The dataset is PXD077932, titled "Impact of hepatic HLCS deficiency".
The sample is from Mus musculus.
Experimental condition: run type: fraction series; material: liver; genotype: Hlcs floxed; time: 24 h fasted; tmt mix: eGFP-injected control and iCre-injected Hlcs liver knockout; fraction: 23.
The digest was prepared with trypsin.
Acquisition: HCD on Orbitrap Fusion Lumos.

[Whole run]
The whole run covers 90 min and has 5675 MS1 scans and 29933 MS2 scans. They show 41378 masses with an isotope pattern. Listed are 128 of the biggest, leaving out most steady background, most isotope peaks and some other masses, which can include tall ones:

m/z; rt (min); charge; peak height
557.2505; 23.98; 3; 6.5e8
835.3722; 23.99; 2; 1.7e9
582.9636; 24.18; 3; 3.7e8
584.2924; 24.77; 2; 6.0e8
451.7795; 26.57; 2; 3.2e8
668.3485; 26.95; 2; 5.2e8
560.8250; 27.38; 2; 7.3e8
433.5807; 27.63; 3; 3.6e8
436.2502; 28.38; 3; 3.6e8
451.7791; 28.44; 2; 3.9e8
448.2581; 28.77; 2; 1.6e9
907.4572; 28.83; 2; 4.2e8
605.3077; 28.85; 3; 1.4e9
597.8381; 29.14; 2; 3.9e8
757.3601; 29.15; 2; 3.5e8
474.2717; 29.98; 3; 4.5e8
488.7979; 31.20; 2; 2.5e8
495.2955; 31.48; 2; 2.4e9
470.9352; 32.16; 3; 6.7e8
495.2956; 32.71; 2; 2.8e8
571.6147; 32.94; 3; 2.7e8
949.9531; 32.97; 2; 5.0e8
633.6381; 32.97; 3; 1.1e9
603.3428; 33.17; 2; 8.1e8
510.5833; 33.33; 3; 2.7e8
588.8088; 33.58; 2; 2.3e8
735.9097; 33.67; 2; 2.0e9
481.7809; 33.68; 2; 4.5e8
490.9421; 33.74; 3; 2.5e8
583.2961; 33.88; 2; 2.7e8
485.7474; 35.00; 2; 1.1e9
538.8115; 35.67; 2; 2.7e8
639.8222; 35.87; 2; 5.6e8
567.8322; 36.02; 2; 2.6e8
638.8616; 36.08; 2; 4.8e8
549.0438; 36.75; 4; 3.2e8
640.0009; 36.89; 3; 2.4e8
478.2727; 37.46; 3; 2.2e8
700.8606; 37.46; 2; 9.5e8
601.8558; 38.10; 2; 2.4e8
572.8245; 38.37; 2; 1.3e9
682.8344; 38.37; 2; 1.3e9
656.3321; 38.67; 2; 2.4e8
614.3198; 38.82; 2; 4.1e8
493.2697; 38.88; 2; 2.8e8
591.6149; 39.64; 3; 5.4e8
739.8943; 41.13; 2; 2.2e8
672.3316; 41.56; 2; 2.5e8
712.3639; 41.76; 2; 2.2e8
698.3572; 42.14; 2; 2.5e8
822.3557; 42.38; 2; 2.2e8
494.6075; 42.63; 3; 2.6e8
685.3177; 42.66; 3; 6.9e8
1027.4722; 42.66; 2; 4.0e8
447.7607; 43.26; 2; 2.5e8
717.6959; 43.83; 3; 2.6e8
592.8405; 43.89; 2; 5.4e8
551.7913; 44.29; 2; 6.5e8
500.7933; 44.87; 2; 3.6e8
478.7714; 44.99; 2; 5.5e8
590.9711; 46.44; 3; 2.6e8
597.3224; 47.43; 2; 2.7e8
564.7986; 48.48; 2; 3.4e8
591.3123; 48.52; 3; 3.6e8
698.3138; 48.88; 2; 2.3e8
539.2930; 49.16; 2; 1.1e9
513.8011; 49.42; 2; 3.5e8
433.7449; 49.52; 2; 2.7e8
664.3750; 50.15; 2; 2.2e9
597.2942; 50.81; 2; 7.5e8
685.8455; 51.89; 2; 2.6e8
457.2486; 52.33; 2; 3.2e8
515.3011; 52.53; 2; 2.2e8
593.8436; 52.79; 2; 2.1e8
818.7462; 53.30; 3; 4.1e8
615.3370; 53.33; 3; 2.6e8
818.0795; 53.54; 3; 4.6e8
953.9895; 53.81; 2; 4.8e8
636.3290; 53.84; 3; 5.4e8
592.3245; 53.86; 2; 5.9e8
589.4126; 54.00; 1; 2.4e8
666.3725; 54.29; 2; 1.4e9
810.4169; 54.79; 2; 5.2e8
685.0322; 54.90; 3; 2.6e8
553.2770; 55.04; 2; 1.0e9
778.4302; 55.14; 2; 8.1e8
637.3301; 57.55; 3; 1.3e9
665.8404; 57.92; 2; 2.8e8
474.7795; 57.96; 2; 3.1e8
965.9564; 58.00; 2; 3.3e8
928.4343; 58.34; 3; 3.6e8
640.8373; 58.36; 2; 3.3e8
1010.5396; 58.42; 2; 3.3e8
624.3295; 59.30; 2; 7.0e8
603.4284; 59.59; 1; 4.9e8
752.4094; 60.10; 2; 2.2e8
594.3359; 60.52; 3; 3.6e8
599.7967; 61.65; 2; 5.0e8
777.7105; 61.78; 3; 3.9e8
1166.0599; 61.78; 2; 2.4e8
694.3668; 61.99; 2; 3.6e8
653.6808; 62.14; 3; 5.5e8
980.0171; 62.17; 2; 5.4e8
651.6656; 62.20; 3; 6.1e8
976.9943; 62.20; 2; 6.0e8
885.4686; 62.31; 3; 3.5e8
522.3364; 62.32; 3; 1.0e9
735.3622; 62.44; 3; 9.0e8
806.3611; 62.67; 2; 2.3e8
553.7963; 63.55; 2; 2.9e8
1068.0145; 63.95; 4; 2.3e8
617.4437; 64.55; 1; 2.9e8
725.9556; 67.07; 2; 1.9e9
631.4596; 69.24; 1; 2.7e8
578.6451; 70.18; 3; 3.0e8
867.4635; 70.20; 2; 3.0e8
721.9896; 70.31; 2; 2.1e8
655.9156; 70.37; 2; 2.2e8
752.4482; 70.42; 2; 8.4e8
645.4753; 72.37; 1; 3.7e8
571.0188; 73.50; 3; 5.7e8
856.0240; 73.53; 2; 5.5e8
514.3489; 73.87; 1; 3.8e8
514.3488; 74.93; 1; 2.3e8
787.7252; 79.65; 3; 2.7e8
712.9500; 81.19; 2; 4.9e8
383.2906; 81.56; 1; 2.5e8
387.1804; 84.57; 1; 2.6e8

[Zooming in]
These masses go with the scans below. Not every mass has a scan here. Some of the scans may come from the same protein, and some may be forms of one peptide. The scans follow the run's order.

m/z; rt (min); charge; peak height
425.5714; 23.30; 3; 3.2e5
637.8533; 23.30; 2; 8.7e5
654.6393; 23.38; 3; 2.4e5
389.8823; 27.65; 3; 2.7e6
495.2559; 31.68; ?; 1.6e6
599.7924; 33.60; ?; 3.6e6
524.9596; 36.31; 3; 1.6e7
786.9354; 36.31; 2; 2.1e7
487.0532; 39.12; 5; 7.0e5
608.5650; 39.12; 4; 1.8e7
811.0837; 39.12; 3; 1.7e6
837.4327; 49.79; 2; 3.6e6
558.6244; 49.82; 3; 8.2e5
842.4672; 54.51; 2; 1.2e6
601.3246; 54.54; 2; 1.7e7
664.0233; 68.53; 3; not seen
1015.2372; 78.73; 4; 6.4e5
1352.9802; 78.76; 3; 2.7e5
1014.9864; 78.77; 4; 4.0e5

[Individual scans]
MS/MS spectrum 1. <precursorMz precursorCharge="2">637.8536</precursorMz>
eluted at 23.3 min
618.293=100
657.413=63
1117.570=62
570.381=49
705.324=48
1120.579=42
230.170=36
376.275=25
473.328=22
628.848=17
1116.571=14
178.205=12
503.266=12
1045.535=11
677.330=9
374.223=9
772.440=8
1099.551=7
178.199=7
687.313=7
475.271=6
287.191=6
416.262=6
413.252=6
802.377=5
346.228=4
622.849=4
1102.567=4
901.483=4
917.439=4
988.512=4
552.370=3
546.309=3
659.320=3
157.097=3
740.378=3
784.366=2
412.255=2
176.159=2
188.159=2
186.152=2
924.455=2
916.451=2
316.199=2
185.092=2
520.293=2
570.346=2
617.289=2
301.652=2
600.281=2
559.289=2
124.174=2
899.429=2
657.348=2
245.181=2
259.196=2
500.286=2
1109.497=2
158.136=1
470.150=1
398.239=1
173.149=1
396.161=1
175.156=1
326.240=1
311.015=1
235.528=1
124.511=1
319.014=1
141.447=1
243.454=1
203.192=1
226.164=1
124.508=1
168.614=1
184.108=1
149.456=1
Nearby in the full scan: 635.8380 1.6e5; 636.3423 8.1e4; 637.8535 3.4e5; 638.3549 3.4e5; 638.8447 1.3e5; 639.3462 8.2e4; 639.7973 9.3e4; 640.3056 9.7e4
Annotation:
- SP-CO internal, 157.097
- SP internal, 185.092
- cleaved tag, 230.170
- a1, 259.196
- b1, 287.191
- a2, 346.228
- b2, 374.223
- y1, 376.275
- y2, 473.328
- a3, 475.271
- b3, 503.266
- y3-H2O, 552.370
- y3, 570.381
- b4-H2O, 600.281
- b4, 618.293
- p-H2O^2, 628.848
- y4, 657.413
- a5, 677.330
- b5-H2O, 687.313
- b5, 705.324
- y5, 772.440
- b6-H2O, 784.366
- b6, 802.377
- b7, 899.429
- y6, 901.483
- y7, 988.512
Likeliest peptide: (tmt)-GSEDSPPK(tmt)
Est. probability: 99%
Protein: Phosphatidylserine synthase 1 (Ptdss1, Q99LH2)

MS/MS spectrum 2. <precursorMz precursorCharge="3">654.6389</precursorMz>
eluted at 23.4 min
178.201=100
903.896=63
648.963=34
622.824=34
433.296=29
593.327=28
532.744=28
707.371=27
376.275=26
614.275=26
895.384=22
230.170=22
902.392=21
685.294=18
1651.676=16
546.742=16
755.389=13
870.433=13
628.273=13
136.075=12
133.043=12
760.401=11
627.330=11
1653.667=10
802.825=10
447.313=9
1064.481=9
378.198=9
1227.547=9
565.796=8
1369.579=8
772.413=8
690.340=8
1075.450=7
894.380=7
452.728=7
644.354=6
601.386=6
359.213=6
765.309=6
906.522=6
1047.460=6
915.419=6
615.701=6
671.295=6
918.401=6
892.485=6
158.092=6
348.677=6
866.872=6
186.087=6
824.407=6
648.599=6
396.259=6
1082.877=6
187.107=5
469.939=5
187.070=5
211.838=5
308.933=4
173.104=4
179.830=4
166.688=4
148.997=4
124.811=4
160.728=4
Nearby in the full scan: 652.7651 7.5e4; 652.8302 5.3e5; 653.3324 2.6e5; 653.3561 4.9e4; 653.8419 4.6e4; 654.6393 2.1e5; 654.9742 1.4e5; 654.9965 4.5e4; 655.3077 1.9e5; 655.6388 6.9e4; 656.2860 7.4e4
Annotation:
- immonium C(cam), 133.043
- immonium Y, 136.075
- cleaved tag, 230.170
- b1, 359.213
- y1, 376.275
- b4-NH3^2, 378.198
- y2, 433.296
- b6^2, 546.742
- y3, 593.327
- b3-NH3, 627.330
- b7^2, 628.273
- b3, 644.354
- p-NH3^3, 648.963
- b8^2, 685.294
- y4-NH3, 690.340
- y4, 707.371
- b4-NH3, 755.389
- b9^2, 765.309
- b4, 772.413
- y5, 870.433
- b5-NH3, 915.419
- b6-NH3, 1075.450
- b8, 1369.579
Likeliest peptide: (tmt)-EREQC(cam)C(cam)YNC(cam)GK(tmt)
Est. probability: 99%
Protein: CCHC-type zinc finger nucleic acid binding protein (Cnbp, P53996)

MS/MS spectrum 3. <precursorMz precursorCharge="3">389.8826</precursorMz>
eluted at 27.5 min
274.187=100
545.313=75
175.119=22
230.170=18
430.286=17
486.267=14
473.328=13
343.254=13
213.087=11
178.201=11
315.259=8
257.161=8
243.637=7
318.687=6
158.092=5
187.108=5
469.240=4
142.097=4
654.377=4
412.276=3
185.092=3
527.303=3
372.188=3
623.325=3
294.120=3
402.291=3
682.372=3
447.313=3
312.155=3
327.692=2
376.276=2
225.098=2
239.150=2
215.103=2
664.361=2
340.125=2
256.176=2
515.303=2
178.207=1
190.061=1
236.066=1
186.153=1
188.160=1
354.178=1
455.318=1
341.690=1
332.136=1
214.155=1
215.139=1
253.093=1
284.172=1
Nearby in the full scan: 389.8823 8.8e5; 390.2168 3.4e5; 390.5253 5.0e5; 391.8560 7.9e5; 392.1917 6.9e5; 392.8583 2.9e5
Annotation:
- y1-NH3, 158.092
- y1, 175.119
- PD-CO internal, 185.092
- DV-CO internal, 187.108
- PD internal, 213.087
- DV internal, 215.103
- DH-CO internal, 225.098
- cleaved tag, 230.170
- y4^2, 243.637
- DH internal, 253.093
- y2-H2O, 256.176
- y2-NH3, 257.161
- y2, 274.187
- PDV internal, 312.155
- a1, 315.259
- SDH internal, 340.125
- b4^2, 341.690
- b1, 343.254
- y3-NH3, 372.188
- a2, 402.291
- b2-H2O, 412.276
- b2, 430.286
- y4-NH3, 469.240
- y4, 486.267
- b3-H2O, 527.303
- b3, 545.313
- y5, 623.325
- a4, 654.377
- b4-H2O, 664.361
- b4, 682.372
Likeliest peptide: (tmt)-LSDHPDVR
Est. probability: 99%
Protein: Cytosolic 10-formyltetrahydrofolate dehydrogenase (Aldh1l1, Q8R0Y6)

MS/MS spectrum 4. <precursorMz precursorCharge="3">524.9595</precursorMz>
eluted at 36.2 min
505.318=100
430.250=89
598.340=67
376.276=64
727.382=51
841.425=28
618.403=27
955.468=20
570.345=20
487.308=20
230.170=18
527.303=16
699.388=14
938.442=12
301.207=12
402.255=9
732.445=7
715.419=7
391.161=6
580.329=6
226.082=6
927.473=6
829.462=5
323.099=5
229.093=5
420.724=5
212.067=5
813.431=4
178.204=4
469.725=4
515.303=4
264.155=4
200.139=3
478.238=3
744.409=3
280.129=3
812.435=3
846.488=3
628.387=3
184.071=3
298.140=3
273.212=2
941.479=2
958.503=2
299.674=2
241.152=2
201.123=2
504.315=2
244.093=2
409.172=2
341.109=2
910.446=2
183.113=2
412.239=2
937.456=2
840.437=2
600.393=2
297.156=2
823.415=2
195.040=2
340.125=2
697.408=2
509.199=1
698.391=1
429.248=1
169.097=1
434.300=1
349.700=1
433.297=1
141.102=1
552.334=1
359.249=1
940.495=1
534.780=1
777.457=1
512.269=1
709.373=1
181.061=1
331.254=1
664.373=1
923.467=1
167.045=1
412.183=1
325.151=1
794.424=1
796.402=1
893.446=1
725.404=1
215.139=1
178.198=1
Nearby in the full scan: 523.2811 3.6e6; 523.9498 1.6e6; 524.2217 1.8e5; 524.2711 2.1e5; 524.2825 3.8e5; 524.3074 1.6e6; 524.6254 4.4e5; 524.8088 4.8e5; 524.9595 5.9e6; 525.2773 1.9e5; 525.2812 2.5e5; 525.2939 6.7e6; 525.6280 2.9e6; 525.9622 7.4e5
Annotation:
- PA-CO internal, 141.102
- PA internal, 169.097
- EN-H2O internal, 226.082
- NN internal, 229.093
- cleaved tag, 230.170
- EN internal, 244.093
- a1, 273.212
- EPA-H2O internal, 280.129
- EPA internal, 298.140
- b1, 301.207
- y1-NH3, 359.249
- y1, 376.276
- a2, 402.255
- PAEN internal, 412.183
- b2-H2O, 412.239
- b2, 430.250
- y2-H2O, 487.308
- y2, 505.318
- b3, 527.303
- a4, 570.345
- b4-H2O, 580.329
- b4, 598.340
- y3-H2O, 600.393
- y3, 618.403
- a5, 699.388
- b5-H2O, 709.373
- y4-NH3, 715.419
- b5, 727.382
- y4, 732.445
- a6, 813.431
- b6-H2O, 823.415
- y5-NH3, 829.462
- b6, 841.425
- y5, 846.488
- a7, 927.473
- b7-H2O, 937.456
- b7-NH3, 938.442
- b7, 955.468
- y6-NH3, 958.503
Likeliest peptide: (tmt)-AEPAENNLEK(tmt)
Est. probability: 99%
Protein: Aquaporin-9 (Aqp9, Q9JJJ3)

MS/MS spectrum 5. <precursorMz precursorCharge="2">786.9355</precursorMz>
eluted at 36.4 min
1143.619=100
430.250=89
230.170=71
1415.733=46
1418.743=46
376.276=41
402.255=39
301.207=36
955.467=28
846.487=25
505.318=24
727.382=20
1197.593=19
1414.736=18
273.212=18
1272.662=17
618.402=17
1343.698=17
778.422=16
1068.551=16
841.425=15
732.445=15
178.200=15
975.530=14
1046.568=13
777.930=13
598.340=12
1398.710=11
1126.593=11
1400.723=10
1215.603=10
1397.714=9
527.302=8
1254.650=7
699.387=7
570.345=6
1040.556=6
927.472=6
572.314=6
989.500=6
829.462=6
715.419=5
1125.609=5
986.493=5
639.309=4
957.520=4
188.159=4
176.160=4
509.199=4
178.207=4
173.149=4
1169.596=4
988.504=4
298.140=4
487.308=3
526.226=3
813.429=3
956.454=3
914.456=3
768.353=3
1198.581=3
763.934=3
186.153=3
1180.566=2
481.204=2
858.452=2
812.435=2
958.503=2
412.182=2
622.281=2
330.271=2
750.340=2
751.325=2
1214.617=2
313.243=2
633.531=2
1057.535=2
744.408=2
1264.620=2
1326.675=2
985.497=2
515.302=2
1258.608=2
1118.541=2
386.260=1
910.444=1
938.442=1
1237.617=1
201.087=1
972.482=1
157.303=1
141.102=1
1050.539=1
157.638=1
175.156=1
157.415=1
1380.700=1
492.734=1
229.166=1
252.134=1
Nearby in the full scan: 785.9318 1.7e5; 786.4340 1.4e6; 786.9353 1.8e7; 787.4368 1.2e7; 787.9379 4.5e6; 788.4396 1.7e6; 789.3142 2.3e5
Same neutral mass as scan 4, at another charge and at about the same time. The peaks in common include that scan's b5, b6, b7, y1, y2, y3, y4 and y5.
Annotation:
- AE internal, 201.087
- cleaved tag, 230.170
- a1, 273.212
- EPA internal, 298.140
- b1, 301.207
- y1, 376.276
- a2, 402.255
- PAEN internal, 412.182
- b2, 430.250
- y2-H2O, 487.308
- y2, 505.318
- PAENN internal, 526.226
- b3, 527.302
- a4, 570.345
- y8^2, 572.314
- b4, 598.340
- y3, 618.402
- PAENNL internal, 639.309
- a5, 699.387
- y4-NH3, 715.419
- b5, 727.382
- y4, 732.445
- p-H2O^2, 777.930
- p-NH3^2, 778.422
- a6, 813.429
- y5-NH3, 829.462
- b6, 841.425
- y5, 846.487
- a7, 927.472
- b7-NH3, 938.442
- b7, 955.467
- y6-H2O, 957.520
- y6-NH3, 958.503
- y6, 975.530
- a8, 1040.556
- y7, 1046.568
- b8-H2O, 1050.539
- b8, 1068.551
- y8-H2O, 1125.609
- y8-NH3, 1126.593
- y8, 1143.619
- a9, 1169.596
- b9-NH3, 1180.566
- b9, 1197.593
- y9-H2O, 1254.650
- y9, 1272.662
Likeliest peptide: (tmt)-AEPAENNLEK(tmt)
Est. probability: 99%
Protein: Aquaporin-9 (Aqp9, Q9JJJ3)

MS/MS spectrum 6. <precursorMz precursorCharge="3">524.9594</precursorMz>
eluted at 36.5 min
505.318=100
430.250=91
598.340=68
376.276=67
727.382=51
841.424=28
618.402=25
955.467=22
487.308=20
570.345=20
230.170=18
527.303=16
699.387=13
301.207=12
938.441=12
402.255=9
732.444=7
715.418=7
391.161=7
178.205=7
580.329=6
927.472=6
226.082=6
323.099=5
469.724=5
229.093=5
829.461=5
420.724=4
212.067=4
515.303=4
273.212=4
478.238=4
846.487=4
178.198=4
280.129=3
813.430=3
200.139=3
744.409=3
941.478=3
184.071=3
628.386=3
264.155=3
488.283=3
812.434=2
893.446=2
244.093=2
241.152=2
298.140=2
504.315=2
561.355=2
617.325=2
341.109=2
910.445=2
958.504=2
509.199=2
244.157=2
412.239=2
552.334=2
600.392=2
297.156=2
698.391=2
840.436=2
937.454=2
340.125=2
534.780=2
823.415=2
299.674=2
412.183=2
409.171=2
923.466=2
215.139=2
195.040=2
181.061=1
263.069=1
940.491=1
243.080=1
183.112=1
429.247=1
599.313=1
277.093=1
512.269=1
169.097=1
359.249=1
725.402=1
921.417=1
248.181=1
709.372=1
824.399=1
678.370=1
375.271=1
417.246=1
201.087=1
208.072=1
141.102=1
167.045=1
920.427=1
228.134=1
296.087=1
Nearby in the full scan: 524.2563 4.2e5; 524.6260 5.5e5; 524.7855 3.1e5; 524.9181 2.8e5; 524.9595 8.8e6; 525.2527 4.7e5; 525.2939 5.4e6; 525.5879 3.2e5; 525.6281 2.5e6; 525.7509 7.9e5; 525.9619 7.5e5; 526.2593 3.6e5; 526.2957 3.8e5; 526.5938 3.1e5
The same neutral mass as scan 5, at another charge and at about the same time. The peaks in common include scan 5's b5, b6, b7, y1, y2, y3, y4 and y5.
Annotation:
- PA-CO internal, 141.102
- PA internal, 169.097
- NL-CO internal, 200.139
- AE internal, 201.087
- EN-H2O internal, 226.082
- NL internal, 228.134
- NN internal, 229.093
- cleaved tag, 230.170
- EN internal, 244.093
- y2-H2O^2, 244.157
- a1, 273.212
- EPA-H2O internal, 280.129
- EPA internal, 298.140
- b1, 301.207
- y1-NH3, 359.249
- y1, 376.276
- a2, 402.255
- PAEN internal, 412.183
- b2-H2O, 412.239
- b2, 430.250
- y2-H2O, 487.308
- y2, 505.318
- b3, 527.303
- a4, 570.345
- b4-H2O, 580.329
- b4, 598.340
- y3-H2O, 600.392
- y3, 618.402
- a5, 699.387
- b5-H2O, 709.372
- y4-NH3, 715.418
- b5, 727.382
- y4, 732.444
- a6, 813.430
- b6-H2O, 823.415
- b6-NH3, 824.399
- y5-NH3, 829.461
- b6, 841.424
- y5, 846.487
- a7, 927.472
- b7-H2O, 937.454
- b7-NH3, 938.441
- b7, 955.467
- y6-NH3, 958.504
Likeliest peptide: (tmt)-AEPAENNLEK(tmt)
Est. probability: 99%
Protein: Aquaporin-9 (Aqp9, Q9JJJ3)

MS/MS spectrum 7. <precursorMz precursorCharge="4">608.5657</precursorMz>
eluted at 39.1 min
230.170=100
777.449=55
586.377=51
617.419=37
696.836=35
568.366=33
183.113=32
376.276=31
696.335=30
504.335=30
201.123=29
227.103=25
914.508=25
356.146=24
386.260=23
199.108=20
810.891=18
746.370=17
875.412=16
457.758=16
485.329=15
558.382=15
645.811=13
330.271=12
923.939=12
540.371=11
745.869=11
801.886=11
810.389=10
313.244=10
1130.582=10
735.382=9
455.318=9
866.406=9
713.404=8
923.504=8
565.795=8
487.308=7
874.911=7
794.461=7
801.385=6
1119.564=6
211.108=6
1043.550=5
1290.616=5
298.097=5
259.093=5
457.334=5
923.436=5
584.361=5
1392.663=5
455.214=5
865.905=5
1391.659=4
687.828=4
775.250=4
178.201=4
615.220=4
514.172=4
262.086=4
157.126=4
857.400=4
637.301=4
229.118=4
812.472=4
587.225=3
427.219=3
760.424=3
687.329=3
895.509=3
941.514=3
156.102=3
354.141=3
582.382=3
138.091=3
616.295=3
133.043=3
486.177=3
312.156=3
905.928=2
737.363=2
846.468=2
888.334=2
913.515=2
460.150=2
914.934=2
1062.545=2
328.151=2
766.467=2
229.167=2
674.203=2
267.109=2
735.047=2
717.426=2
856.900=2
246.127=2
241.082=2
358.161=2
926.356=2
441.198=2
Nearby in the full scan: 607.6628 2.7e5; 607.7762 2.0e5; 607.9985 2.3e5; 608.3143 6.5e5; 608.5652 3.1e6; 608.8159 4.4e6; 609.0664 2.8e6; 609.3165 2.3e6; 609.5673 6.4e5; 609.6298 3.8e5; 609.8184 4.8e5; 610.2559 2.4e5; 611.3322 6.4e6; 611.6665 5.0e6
Annotation:
- immonium C(cam), 133.043
- PE-CO internal, 199.108
- a2, 201.123
- b2-H2O, 211.108
- PE internal, 227.103
- b2, 229.118
- cleaved tag, 230.170
- EE-H2O internal, 241.082
- EE internal, 259.093
- TC(cam) internal, 262.086
- EH internal, 267.109
- HC(cam) internal, 298.097
- SEH internal, 354.141
- PEE internal, 356.146
- EEV internal, 358.161
- y1, 376.276
- PEEV internal, 455.214
- K(tmt)P internal, 455.318
- VK(tmt) internal, 457.334
- y5^2, 457.758
- y2-NH3, 487.308
- y2, 504.335
- C(cam)SEH internal, 514.172
- a3, 558.382
- y7^2, 565.795
- b3-H2O, 568.366
- K(tmt)PE internal, 584.361
- b3, 586.377
- y3, 617.419
- y8-NH3^2, 637.301
- y8^2, 645.811
- y9-H2O^2, 687.329
- y9-H2O^2+i, 687.828
- y9^2, 696.335
- y9^2+i, 696.836
- K(tmt)PEE internal, 713.404
- y14^3, 735.047
- y10^2, 745.869
- y10^2+i, 746.370
- y4-NH3, 760.424
- y4, 777.449
- b5-H2O, 794.461
- y11-H2O^2, 801.385
- y11-H2O^2+i, 801.886
- y11^2, 810.389
- y11^2+i, 810.891
- b5, 812.472
- y12-H2O^2, 865.905
- y12-NH3^2, 866.406
- y12^2, 874.911
- a6, 913.515
- y5, 914.508
- y13^2, 923.436
- b6-H2O, 923.504
- b6, 941.514
- y6, 1043.550
- y7, 1130.582
- y8, 1290.616
- y9, 1391.659
- y9+i, 1392.663
Likeliest peptide: EVK(tmt)PEEVTC(cam)SEHC(cam)LQK(tmt)
Est. probability: 99%
Protein: Mitochondrial import inner membrane translocase subunit Tim9 (Timm9, Q9WV98)

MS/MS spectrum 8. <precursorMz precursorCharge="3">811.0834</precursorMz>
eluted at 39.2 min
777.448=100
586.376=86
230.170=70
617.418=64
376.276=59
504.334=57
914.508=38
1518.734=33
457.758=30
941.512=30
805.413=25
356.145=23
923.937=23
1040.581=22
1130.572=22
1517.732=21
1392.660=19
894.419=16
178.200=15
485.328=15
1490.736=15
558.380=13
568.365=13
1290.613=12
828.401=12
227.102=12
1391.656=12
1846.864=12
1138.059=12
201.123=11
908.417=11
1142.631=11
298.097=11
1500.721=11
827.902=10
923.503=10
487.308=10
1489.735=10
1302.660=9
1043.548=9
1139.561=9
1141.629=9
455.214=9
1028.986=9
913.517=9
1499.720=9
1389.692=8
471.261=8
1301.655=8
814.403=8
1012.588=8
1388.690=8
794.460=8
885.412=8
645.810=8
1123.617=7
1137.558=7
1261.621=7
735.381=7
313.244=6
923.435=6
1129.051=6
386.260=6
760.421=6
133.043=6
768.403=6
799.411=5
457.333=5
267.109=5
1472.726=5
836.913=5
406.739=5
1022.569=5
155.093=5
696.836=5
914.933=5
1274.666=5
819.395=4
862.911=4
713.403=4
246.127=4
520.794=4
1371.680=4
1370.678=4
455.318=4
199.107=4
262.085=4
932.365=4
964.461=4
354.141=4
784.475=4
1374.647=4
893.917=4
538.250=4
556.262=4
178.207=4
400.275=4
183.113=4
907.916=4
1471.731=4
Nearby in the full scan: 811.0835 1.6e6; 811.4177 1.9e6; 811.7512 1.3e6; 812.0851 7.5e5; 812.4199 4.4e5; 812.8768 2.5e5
Same neutral mass as scan 7, in a different charge state and at about the same time. The peaks in common include that scan's y5, y5^2, y6, y7, y8, y8^2, y9 and y13^2.
Annotation:
- immonium C(cam), 133.043
- PE-CO internal, 199.107
- a2, 201.123
- PE internal, 227.102
- cleaved tag, 230.170
- TC(cam) internal, 262.085
- EH internal, 267.109
- HC(cam) internal, 298.097
- SEH internal, 354.141
- PEE internal, 356.145
- y1, 376.276
- b5^2, 406.739
- PEEV internal, 455.214
- K(tmt)P internal, 455.318
- VK(tmt) internal, 457.333
- y5^2, 457.758
- b6^2, 471.261
- y2-NH3, 487.308
- y2, 504.334
- b7^2, 520.794
- PEEVT internal, 556.262
- a3, 558.380
- b3-H2O, 568.365
- b3, 586.376
- y3, 617.418
- y8^2, 645.810
- K(tmt)PEE internal, 713.403
- y4-NH3, 760.421
- y4, 777.448
- b5-H2O, 794.460
- p-NH3^3, 805.413
- b12^2, 827.902
- b12^2+i, 828.401
- b13^2, 907.916
- a6, 913.517
- y5, 914.508
- y13^2, 923.435
- b6-H2O, 923.503
- b6, 941.512
- b14^2, 964.461
- a7, 1012.588
- b7-H2O, 1022.569
- b7, 1040.581
- y6, 1043.548
- b8-H2O, 1123.617
- y7, 1130.572
- b8, 1141.629
- b8+i, 1142.631
- y8, 1290.613
- b9, 1301.655
- b9+i, 1302.660
- b10-H2O, 1370.678
- b10-H2O+i, 1371.680
- b10, 1388.690
- b10+i, 1389.692
- y9, 1391.656
- y9+i, 1392.660
- y10-H2O, 1472.726
- a11, 1489.735
- y10, 1490.736
- b11-H2O, 1499.720
- b11-NH3, 1500.721
- b11, 1517.732
- b11+i, 1518.734
Likeliest peptide: EVK(tmt)PEEVTC(cam)SEHC(cam)LQK(tmt)
Est. probability: 99%
Protein: Mitochondrial import inner membrane translocase subunit Tim9 (Timm9, Q9WV98)

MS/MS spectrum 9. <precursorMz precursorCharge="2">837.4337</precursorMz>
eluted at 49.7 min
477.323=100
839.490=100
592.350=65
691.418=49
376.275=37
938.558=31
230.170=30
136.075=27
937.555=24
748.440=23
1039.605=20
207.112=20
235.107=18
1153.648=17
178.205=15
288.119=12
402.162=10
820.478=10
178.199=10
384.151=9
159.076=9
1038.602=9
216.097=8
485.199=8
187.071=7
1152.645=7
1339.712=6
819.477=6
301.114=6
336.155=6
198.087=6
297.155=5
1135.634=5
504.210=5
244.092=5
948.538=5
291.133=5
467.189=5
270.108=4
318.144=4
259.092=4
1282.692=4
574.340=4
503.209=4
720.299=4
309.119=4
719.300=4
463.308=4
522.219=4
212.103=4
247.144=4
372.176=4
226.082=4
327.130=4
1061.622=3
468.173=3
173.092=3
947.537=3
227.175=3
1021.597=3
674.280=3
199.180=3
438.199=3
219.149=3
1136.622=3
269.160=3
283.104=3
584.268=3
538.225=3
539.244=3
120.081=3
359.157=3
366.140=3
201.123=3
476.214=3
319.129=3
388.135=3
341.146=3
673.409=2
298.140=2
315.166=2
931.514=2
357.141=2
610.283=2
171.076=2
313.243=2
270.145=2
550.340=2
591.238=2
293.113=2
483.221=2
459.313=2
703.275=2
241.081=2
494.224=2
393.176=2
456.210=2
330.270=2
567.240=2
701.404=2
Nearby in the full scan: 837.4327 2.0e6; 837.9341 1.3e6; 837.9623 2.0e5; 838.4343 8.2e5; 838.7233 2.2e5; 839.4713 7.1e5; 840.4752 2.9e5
Annotation:
- immonium F, 120.081
- immonium Y, 136.075
- TG internal, 159.076
- AT internal, 173.092
- GE internal, 187.071
- NT-H2O internal, 198.087
- TV internal, 201.123
- a2, 207.112
- NT internal, 216.097
- VF-CO internal, 219.149
- EN-H2O internal, 226.082
- cleaved tag, 230.170
- b2, 235.107
- EN internal, 244.092
- VF internal, 247.144
- TGE-H2O internal, 270.108
- GEN-H2O internal, 283.104
- TGE internal, 288.119
- NTV-H2O internal, 297.155
- GEN internal, 301.114
- NTV internal, 315.166
- b3-H2O, 318.144
- b3, 336.155
- ATGE internal, 359.157
- y1, 376.275
- b4, 393.176
- TGEN internal, 402.162
- y2-H2O, 459.313
- y2, 477.323
- a5, 494.224
- b5-H2O, 504.210
- b5, 522.219
- y3-H2O, 574.340
- y3, 592.350
- y4-H2O, 673.409
- y4, 691.418
- b7-H2O, 719.300
- y5-H2O, 820.478
- y6, 937.555
- y7, 1038.602
- y8, 1152.645
Likeliest peptide: YATGENTVFVDTK(tmt)
Est. probability: 99%
Protein: Oxysterol-binding protein-related protein 9 (Osbpl9, A2A8Z1)

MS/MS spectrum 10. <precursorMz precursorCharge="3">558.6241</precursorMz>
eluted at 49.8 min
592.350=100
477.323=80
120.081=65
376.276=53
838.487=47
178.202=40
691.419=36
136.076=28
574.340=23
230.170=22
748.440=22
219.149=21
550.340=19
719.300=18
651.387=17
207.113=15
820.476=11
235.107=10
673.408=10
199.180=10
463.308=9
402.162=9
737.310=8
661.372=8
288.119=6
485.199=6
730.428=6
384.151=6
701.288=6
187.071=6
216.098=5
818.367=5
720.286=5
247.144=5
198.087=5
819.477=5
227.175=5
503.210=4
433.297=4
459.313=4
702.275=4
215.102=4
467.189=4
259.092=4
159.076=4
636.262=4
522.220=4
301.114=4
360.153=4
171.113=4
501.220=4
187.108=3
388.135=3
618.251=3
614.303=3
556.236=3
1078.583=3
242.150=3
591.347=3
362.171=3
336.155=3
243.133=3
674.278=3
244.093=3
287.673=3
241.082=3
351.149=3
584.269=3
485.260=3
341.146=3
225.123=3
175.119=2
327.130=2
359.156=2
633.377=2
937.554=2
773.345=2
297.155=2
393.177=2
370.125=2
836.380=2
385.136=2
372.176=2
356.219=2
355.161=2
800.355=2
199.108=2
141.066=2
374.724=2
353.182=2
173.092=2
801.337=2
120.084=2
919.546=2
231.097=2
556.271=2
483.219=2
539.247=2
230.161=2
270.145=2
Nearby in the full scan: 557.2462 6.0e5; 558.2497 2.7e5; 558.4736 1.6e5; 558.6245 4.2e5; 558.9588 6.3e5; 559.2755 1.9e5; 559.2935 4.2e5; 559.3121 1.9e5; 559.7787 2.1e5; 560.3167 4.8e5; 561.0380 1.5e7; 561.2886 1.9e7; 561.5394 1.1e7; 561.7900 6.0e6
Same neutral mass as scan 9, in a different charge state and at about the same time. Recurring here: scan 9's b3, b4, b5, y1, y2, y3, y4 and y6.
Annotation:
- immonium F, 120.081
- immonium Y, 136.076
- TG-H2O internal, 141.066
- TG internal, 159.076
- AT internal, 173.092
- GE internal, 187.071
- VD-CO internal, 187.108
- NT-H2O internal, 198.087
- a2, 207.113
- VD internal, 215.102
- NT internal, 216.098
- VF-CO internal, 219.149
- y2-H2O^2, 230.161
- cleaved tag, 230.170
- b2, 235.107
- EN internal, 244.093
- VF internal, 247.144
- y3-H2O^2, 287.673
- TGE internal, 288.119
- GEN internal, 301.114
- b3, 336.155
- ATGE internal, 359.156
- FVD internal, 362.171
- y1, 376.276
- b4, 393.177
- TGEN internal, 402.162
- y2-H2O, 459.313
- y2, 477.323
- b5, 522.220
- y3-H2O, 574.340
- y3, 592.350
- b6-H2O, 618.251
- b6, 636.262
- y4-H2O, 673.408
- y4, 691.419
- b7-H2O, 719.300
- b7-NH3, 720.286
- b7, 737.310
- b8-H2O, 818.367
- y5-H2O, 820.476
- b8, 836.380
- y5, 838.487
- y6-H2O, 919.546
- y6, 937.554
Likeliest peptide: YATGENTVFVDTK(tmt)
Est. probability: 99%
Protein: Oxysterol-binding protein-related protein 9 (Osbpl9, A2A8Z1)

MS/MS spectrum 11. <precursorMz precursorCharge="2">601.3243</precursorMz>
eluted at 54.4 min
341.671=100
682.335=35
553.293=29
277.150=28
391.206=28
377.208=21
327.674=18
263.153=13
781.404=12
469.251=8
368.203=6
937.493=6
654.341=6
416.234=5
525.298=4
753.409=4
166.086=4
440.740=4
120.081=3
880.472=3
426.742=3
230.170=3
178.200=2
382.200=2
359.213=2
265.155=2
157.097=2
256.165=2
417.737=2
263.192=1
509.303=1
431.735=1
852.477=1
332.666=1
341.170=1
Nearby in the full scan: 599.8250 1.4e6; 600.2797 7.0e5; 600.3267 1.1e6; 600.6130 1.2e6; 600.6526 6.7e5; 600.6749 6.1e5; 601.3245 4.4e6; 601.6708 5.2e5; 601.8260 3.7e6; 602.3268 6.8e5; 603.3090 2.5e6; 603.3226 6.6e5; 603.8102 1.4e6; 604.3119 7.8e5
Annotation:
- immonium F, 120.081
- VG internal, 157.097
- y1, 166.086
- cleaved tag, 230.170
- VVG internal, 256.165
- y2, 265.155
- b4-H2O^2, 332.666
- b4^2, 341.671
- b1, 359.213
- b5-H2O^2, 382.200
- b5^2, 391.206
- b2, 416.234
- b6-H2O^2, 431.735
- b6^2, 440.740
- b7^2, 469.251
- a3, 525.298
- b3, 553.293
- a4, 654.341
- b4, 682.335
- a5, 753.409
- b5, 781.404
- a6, 852.477
- b6, 880.472
- b7, 937.493
Likeliest peptide: (tmt)-EGHEVVGVF
Est. probability: 99%
Protein: Cytosolic 10-formyltetrahydrofolate dehydrogenase (Aldh1l1, Q8R0Y6)

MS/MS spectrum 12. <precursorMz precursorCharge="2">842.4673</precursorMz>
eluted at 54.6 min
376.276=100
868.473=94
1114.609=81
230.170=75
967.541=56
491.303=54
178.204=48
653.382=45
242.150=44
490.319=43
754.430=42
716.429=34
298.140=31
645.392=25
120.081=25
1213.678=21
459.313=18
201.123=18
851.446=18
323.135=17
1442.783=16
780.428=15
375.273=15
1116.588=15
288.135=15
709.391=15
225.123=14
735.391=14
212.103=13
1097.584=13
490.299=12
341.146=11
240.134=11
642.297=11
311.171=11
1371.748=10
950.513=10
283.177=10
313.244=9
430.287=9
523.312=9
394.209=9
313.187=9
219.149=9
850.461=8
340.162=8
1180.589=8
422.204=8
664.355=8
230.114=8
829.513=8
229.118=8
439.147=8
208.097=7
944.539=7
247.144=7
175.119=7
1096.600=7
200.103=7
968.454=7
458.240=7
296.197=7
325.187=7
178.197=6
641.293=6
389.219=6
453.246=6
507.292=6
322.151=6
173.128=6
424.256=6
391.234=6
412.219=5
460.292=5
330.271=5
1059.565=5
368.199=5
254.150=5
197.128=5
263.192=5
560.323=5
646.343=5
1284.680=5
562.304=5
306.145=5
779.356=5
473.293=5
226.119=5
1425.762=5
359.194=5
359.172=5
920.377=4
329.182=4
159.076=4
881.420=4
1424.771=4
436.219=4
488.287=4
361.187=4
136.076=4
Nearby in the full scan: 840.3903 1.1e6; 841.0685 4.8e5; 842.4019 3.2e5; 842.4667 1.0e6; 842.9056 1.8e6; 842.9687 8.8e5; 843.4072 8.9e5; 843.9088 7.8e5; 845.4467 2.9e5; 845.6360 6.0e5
Annotation:
- immonium F, 120.081
- immonium Y, 136.076
- GT internal, 159.076
- TV-CO internal, 173.128
- QA internal, 200.103
- TV internal, 201.123
- AGT-H2O internal, 212.103
- VF-CO internal, 219.149
- b2-NH3, 225.123
- AGT internal, 230.114
- cleaved tag, 230.170
- b2, 242.150
- VF internal, 247.144
- b3, 313.187
- AGTV internal, 329.182
- FVN internal, 361.187
- y1, 376.276
- b5-H2O, 453.246
- y2-NH3, 473.293
- y2, 490.319
- y3, 653.382
- y4, 754.430
- y5-H2O, 850.461
- y5-NH3, 851.446
- y5, 868.473
- y6-NH3, 950.513
- y6, 967.541
- y7-H2O, 1096.600
- y7-NH3, 1097.584
- y7, 1114.609
- y8, 1213.678
- y10, 1371.748
- y11-H2O, 1424.771
- y11-NH3, 1425.762
- y11, 1442.783
Likeliest peptide: LQAGTVFVNTYNK(tmt)
Est. probability: 99%
Protein: Cytosolic 10-formyltetrahydrofolate dehydrogenase (Aldh1l1, Q8R0Y6)

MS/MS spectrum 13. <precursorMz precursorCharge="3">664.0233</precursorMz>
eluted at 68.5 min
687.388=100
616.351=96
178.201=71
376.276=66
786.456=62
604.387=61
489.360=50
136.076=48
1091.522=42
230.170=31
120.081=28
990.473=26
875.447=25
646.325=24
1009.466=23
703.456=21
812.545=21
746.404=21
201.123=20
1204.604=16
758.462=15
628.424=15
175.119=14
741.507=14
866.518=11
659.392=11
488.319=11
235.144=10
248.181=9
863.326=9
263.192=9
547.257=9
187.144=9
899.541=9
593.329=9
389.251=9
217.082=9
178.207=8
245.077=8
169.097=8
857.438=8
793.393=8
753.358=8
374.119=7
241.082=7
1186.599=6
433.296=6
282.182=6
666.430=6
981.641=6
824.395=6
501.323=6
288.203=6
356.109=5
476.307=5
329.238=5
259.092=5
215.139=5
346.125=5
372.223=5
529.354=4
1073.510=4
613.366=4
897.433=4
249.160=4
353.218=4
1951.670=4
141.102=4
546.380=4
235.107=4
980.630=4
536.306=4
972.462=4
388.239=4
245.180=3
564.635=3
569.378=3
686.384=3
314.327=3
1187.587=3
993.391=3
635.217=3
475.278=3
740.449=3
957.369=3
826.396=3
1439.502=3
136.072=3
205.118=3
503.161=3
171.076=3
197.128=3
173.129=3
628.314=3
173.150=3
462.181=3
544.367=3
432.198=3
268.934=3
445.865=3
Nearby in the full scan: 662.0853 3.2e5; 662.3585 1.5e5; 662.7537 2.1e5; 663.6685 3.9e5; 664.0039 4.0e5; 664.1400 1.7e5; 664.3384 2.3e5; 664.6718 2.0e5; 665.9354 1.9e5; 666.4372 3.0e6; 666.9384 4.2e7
Annotation:
- y1, 175.119
- cleaved tag, 230.170
- y2, 288.203
- TDE internal, 346.125
- DEE-H2O internal, 356.109
- y3-NH3, 372.223
- DEE internal, 374.119
- b2, 388.239
- y3, 389.251
- y4, 488.319
- b3, 501.323
- DEEE internal, 503.161
- b4, 616.351
- a5, 659.392
- b5, 687.388
- y6, 746.404
- a6, 758.462
- b6, 786.456
- y7-H2O, 857.438
- y7, 875.447
- b7, 899.541
- y8-H2O, 972.462
- y8, 990.473
- y9-H2O, 1073.510
- y9, 1091.522
- y10-H2O, 1186.599
- y10-NH3, 1187.587
- y10, 1204.604
Likeliest peptide: (tmt)-GTLDAVLTDEEEVTLR
Est. probability: 99%
Protein: eEF1A lysine and N-terminal methyltransferase (Mettl13, Q91YR5)

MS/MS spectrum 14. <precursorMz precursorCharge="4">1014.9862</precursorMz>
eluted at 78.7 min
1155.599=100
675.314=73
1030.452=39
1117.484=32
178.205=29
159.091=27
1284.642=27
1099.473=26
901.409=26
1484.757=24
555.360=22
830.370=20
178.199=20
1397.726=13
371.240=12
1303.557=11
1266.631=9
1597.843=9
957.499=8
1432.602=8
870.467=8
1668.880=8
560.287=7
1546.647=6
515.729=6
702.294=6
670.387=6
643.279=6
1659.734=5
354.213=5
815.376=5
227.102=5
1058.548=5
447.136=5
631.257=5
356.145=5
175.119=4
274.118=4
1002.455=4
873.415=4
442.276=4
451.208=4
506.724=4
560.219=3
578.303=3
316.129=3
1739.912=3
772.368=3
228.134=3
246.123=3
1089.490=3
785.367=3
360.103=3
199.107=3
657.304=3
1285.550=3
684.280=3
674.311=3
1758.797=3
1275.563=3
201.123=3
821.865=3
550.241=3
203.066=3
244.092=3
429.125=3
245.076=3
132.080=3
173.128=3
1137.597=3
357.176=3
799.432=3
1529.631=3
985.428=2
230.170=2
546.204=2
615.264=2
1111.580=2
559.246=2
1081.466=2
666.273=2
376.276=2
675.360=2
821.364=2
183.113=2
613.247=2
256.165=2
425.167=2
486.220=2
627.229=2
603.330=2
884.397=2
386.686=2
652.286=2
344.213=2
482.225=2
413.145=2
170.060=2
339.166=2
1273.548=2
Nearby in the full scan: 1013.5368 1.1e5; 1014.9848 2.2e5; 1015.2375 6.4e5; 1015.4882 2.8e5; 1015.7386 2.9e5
Annotation:
- immonium W, 159.091
- LS-CO internal, 173.128
- y1, 175.119
- LS-H2O internal, 183.113
- PT internal, 199.107
- LS internal, 201.123
- SD internal, 203.066
- PE internal, 227.102
- NL internal, 228.134
- cleaved tag, 230.170
- EN internal, 244.092
- ED internal, 245.076
- SW-CO internal, 246.123
- LAA internal, 256.165
- SW internal, 274.118
- WE internal, 316.129
- ENL-H2O internal, 339.166
- b2, 344.213
- y3-NH3, 354.213
- PEE internal, 356.145
- ENL internal, 357.176
- DED internal, 360.103
- y3, 371.240
- y4, 442.276
- SDED internal, 447.136
- PTSAE internal, 486.220
- y5, 555.360
- b4, 560.287
- y11^2, 578.303
- b5-H2O, 657.304
- y6, 670.387
- b5, 675.314
- b6, 772.368
- y7, 799.432
- y8, 870.467
- a7, 873.415
- b7, 901.409
- y9, 957.499
- a8, 1002.455
- b8, 1030.452
- y10, 1058.548
- a9, 1089.490
- b9-H2O, 1099.473
- b9, 1117.484
- y11-H2O, 1137.597
- y11, 1155.599
- y12-H2O, 1266.631
- a10, 1275.563
- y12, 1284.642
- b10-H2O, 1285.550
- b10, 1303.557
- y13, 1397.726
- b11, 1432.602
- y14, 1484.757
- b12-NH3, 1529.631
- b12, 1546.647
- y15, 1597.843
- b13, 1659.734
- y16, 1668.880
- y17, 1739.912
- b14, 1758.797
Likeliest peptide: (tmt)-GGSEDPEESWENLVSDEDLAALSLEPTSAEDLAPVR
Est. probability: 99%
Protein: ATP-dependent RNA helicase DHX29 (Dhx29, Q6PGC1)

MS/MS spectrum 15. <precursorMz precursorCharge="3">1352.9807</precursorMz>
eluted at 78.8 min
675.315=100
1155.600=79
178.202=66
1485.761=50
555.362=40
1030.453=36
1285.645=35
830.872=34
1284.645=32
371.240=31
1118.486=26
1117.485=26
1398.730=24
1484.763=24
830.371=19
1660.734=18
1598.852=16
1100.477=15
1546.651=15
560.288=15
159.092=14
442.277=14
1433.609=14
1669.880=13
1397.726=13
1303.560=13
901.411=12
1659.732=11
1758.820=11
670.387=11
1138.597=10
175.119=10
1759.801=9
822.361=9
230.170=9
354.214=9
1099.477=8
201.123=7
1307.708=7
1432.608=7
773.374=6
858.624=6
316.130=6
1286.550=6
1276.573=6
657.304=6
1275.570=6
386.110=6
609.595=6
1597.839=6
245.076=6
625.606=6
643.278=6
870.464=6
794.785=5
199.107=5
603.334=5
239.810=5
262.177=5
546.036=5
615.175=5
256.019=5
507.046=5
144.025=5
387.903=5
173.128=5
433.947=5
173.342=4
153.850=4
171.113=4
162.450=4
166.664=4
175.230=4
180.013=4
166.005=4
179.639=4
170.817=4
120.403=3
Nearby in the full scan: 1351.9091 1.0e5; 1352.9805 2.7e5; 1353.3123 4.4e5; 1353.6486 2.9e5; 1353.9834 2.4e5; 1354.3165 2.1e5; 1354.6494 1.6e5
Same neutral mass as scan 14, in a different charge state and at about the same time. Recurring here: that scan's y5, y6, y8, y11, y12, y13, y14 and y15.
Annotation:
- immonium W, 159.092
- PT-CO internal, 171.113
- LS-CO internal, 173.128
- y1, 175.119
- PT internal, 199.107
- LS internal, 201.123
- cleaved tag, 230.170
- ED internal, 245.076
- WE internal, 316.130
- y3-NH3, 354.214
- y3, 371.240
- y4, 442.277
- y5, 555.362
- b4, 560.288
- b5-H2O, 657.304
- y6, 670.387
- b5, 675.315
- y8, 870.464
- b7, 901.411
- b8, 1030.453
- b9-H2O, 1099.477
- b9, 1117.485
- b9+i, 1118.486
- y11, 1155.600
- a10, 1275.570
- a10+i, 1276.573
- y12, 1284.645
- y12+i, 1285.645
- b10, 1303.560
- y13, 1397.726
- b11, 1432.608
- y14, 1484.763
- b12, 1546.651
- y15, 1597.839
- b13, 1659.732
- b13+i, 1660.734
Likeliest peptide: (tmt)-GGSEDPEESWENLVSDEDLAALSLEPTSAEDLAPVR
Est. probability: 99%
Protein: ATP-dependent RNA helicase DHX29 (Dhx29, Q6PGC1)

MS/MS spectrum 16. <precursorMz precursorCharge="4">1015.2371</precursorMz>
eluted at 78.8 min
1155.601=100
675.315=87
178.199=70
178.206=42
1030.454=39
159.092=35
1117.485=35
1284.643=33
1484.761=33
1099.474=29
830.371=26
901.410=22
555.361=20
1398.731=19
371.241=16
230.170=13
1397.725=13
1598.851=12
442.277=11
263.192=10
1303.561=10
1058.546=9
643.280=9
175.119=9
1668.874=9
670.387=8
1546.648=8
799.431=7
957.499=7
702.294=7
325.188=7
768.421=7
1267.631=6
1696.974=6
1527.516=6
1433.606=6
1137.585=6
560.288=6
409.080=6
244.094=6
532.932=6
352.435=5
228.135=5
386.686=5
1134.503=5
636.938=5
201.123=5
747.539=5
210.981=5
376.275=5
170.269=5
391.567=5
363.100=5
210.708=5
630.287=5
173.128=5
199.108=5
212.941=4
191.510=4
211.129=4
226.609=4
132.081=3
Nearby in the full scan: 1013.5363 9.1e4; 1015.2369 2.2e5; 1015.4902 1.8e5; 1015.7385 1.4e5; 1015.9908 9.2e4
Annotation:
- immonium W, 159.092
- LS-CO internal, 173.128
- y1, 175.119
- PT internal, 199.108
- LS internal, 201.123
- NL internal, 228.135
- cleaved tag, 230.170
- EN internal, 244.094
- y3, 371.241
- y4, 442.277
- y5, 555.361
- b4, 560.288
- y6, 670.387
- b5, 675.315
- y7, 799.431
- b7, 901.410
- y9, 957.499
- b8, 1030.454
- y10, 1058.546
- b9-H2O, 1099.474
- b9, 1117.485
- y11-H2O, 1137.585
- y11, 1155.601
- y12, 1284.643
- b10, 1303.561
- y13, 1397.725
- y13+i, 1398.731
- y14, 1484.761
- b12, 1546.648
- y16, 1668.874
Likeliest peptide: (tmt)-GGSEDPEESWENLVSDEDLAALSLEPTSAEDLAPVR picked at isotope +1
Est. probability: 99%
Protein: ATP-dependent RNA helicase DHX29 (Dhx29, Q6PGC1)

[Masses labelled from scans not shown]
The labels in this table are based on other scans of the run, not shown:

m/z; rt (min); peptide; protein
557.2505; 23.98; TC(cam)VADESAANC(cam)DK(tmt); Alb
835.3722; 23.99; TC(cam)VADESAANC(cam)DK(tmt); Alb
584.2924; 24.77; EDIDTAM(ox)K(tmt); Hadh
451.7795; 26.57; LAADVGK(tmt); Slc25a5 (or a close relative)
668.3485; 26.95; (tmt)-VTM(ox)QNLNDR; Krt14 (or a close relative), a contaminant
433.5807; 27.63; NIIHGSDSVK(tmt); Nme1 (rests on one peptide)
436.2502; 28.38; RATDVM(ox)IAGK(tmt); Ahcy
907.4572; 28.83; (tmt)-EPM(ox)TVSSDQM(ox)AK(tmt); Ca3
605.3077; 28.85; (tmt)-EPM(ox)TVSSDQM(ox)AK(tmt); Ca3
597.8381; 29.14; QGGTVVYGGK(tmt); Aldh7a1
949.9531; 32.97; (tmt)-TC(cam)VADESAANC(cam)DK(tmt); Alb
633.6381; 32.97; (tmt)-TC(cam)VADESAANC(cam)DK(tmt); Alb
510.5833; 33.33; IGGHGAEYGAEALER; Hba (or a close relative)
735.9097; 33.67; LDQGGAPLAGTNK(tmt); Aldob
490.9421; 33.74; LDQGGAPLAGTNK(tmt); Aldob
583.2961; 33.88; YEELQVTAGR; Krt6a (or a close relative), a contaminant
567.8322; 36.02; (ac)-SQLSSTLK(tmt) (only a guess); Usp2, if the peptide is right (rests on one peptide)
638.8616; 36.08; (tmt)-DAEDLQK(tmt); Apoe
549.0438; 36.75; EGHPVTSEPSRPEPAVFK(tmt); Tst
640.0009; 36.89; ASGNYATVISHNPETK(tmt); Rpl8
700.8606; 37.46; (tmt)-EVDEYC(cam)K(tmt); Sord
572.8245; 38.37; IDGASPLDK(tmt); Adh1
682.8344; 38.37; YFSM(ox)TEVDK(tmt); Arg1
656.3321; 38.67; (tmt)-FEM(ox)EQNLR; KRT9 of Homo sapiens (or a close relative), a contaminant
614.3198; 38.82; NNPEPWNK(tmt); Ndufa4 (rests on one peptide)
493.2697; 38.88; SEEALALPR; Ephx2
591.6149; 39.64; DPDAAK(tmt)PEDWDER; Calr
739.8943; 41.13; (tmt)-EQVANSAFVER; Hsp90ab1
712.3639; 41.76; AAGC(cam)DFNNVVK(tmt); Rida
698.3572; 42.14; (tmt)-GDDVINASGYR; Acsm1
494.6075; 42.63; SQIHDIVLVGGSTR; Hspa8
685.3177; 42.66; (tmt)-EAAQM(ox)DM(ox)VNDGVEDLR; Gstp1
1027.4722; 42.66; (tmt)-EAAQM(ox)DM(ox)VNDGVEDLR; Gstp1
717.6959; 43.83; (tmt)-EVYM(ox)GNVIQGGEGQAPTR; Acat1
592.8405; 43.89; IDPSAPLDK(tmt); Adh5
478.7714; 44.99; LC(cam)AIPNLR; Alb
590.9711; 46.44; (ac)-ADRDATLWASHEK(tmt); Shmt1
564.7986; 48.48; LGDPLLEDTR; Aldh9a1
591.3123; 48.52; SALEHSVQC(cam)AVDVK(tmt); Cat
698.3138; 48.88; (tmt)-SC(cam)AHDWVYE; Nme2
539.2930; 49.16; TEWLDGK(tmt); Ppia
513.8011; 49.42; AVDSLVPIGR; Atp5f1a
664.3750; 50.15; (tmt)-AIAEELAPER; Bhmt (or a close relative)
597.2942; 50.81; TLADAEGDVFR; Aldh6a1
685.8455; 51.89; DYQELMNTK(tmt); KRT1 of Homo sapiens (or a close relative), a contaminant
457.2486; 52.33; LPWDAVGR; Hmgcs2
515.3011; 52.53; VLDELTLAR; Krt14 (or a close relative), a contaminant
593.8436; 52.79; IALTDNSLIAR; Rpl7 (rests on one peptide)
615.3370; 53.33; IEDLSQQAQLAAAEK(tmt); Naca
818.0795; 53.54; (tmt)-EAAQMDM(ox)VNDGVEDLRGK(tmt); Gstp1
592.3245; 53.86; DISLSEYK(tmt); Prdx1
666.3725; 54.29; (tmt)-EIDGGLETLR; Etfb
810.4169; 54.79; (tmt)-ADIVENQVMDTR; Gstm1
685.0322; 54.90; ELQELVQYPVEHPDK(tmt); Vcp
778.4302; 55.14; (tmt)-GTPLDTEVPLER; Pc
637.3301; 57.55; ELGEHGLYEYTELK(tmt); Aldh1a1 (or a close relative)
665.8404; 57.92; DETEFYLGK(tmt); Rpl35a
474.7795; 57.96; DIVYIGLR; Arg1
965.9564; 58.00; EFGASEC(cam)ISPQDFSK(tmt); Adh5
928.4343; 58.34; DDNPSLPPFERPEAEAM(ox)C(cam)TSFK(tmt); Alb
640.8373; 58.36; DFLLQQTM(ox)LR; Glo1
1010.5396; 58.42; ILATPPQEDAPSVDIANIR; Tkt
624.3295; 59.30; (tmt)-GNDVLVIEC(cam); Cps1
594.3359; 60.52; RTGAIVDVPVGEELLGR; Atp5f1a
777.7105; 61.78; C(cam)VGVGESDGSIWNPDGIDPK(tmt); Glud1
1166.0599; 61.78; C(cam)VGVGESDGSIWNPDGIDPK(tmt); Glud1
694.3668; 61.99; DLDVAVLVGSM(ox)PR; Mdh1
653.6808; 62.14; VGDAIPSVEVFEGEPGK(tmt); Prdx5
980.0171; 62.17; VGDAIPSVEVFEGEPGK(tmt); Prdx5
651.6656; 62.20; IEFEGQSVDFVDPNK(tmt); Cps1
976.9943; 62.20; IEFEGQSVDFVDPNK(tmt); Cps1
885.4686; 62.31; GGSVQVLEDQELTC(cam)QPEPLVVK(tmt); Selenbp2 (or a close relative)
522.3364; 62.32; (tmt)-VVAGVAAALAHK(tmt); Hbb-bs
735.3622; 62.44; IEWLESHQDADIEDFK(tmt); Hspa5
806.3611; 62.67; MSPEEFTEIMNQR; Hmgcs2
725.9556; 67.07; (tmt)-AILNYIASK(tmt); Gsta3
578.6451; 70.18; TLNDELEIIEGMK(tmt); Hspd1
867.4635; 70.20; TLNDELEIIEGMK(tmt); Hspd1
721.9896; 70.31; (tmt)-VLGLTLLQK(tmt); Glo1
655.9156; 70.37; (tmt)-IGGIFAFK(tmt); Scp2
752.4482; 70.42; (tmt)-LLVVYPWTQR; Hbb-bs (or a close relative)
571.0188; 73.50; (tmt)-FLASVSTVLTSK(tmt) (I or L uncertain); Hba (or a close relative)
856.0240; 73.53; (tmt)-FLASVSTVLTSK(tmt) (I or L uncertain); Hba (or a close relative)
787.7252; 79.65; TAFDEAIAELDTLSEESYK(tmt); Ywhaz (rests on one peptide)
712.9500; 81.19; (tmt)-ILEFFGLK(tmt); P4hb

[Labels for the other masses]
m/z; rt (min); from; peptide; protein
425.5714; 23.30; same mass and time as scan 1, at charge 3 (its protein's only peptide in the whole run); (tmt)-GSEDSPPK(tmt); Ptdss1 (rests on one peptide)
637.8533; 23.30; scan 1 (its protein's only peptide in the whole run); (tmt)-GSEDSPPK(tmt); Ptdss1 (rests on one peptide)
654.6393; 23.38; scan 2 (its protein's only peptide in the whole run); (tmt)-EREQC(cam)C(cam)YNC(cam)GK(tmt); Cnbp (rests on one peptide)
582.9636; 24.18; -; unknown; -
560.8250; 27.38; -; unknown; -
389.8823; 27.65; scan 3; (tmt)-LSDHPDVR; Aldh1l1
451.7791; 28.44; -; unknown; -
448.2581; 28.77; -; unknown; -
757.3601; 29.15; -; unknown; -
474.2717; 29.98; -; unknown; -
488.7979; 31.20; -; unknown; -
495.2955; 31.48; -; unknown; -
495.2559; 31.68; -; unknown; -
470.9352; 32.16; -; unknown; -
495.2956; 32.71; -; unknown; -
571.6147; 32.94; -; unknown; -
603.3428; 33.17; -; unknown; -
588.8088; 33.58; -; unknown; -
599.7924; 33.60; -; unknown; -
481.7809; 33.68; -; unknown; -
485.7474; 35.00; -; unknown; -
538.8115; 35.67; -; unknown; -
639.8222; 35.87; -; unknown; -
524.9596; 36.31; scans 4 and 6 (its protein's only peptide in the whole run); (tmt)-AEPAENNLEK(tmt); Aqp9 (rests on one peptide)
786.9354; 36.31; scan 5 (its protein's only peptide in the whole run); (tmt)-AEPAENNLEK(tmt); Aqp9 (rests on one peptide)
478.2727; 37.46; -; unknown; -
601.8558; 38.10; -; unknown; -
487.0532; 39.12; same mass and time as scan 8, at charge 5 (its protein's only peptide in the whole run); EVK(tmt)PEEVTC(cam)SEHC(cam)LQK(tmt); Timm9 (rests on one peptide)
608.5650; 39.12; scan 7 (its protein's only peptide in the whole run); EVK(tmt)PEEVTC(cam)SEHC(cam)LQK(tmt); Timm9 (rests on one peptide)
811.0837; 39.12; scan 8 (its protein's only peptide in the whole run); EVK(tmt)PEEVTC(cam)SEHC(cam)LQK(tmt); Timm9 (rests on one peptide)
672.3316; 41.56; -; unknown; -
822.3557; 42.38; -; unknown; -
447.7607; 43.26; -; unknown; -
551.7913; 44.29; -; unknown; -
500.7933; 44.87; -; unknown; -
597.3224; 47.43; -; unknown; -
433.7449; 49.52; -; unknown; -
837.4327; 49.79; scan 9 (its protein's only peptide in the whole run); YATGENTVFVDTK(tmt); Osbpl9 (rests on one peptide)
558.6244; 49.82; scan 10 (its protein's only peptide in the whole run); YATGENTVFVDTK(tmt); Osbpl9 (rests on one peptide)
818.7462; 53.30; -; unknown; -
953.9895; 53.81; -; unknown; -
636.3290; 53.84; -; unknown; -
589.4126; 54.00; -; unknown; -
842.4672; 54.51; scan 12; LQAGTVFVNTYNK(tmt); Aldh1l1
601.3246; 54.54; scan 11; (tmt)-EGHEVVGVF; Aldh1l1
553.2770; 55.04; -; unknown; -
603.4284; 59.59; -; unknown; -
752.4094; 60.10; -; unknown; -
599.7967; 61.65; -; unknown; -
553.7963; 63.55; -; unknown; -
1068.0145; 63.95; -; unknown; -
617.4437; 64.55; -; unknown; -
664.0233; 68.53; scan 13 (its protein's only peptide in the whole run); (tmt)-GTLDAVLTDEEEVTLR; Mettl13 (rests on one peptide)
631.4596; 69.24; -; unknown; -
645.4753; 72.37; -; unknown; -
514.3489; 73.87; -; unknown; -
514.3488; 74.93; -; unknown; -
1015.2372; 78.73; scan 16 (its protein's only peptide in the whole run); (tmt)-GGSEDPEESWENLVSDEDLAALSLEPTSAEDLAPVR picked at isotope +1; Dhx29 (rests on one peptide)
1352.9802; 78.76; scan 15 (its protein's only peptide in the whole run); (tmt)-GGSEDPEESWENLVSDEDLAALSLEPTSAEDLAPVR; Dhx29 (rests on one peptide)
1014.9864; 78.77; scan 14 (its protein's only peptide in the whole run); (tmt)-GGSEDPEESWENLVSDEDLAALSLEPTSAEDLAPVR; Dhx29 (rests on one peptide)
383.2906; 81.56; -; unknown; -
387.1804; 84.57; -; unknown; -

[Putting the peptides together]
- Scans 3, 11 and 12: 3 peptides of Cytosolic 10-formyltetrahydrofolate dehydrogenase (Aldh1l1, Q8R0Y6). These scans cover residues 22-30, 637-644 and 853-865 of its 902 residues.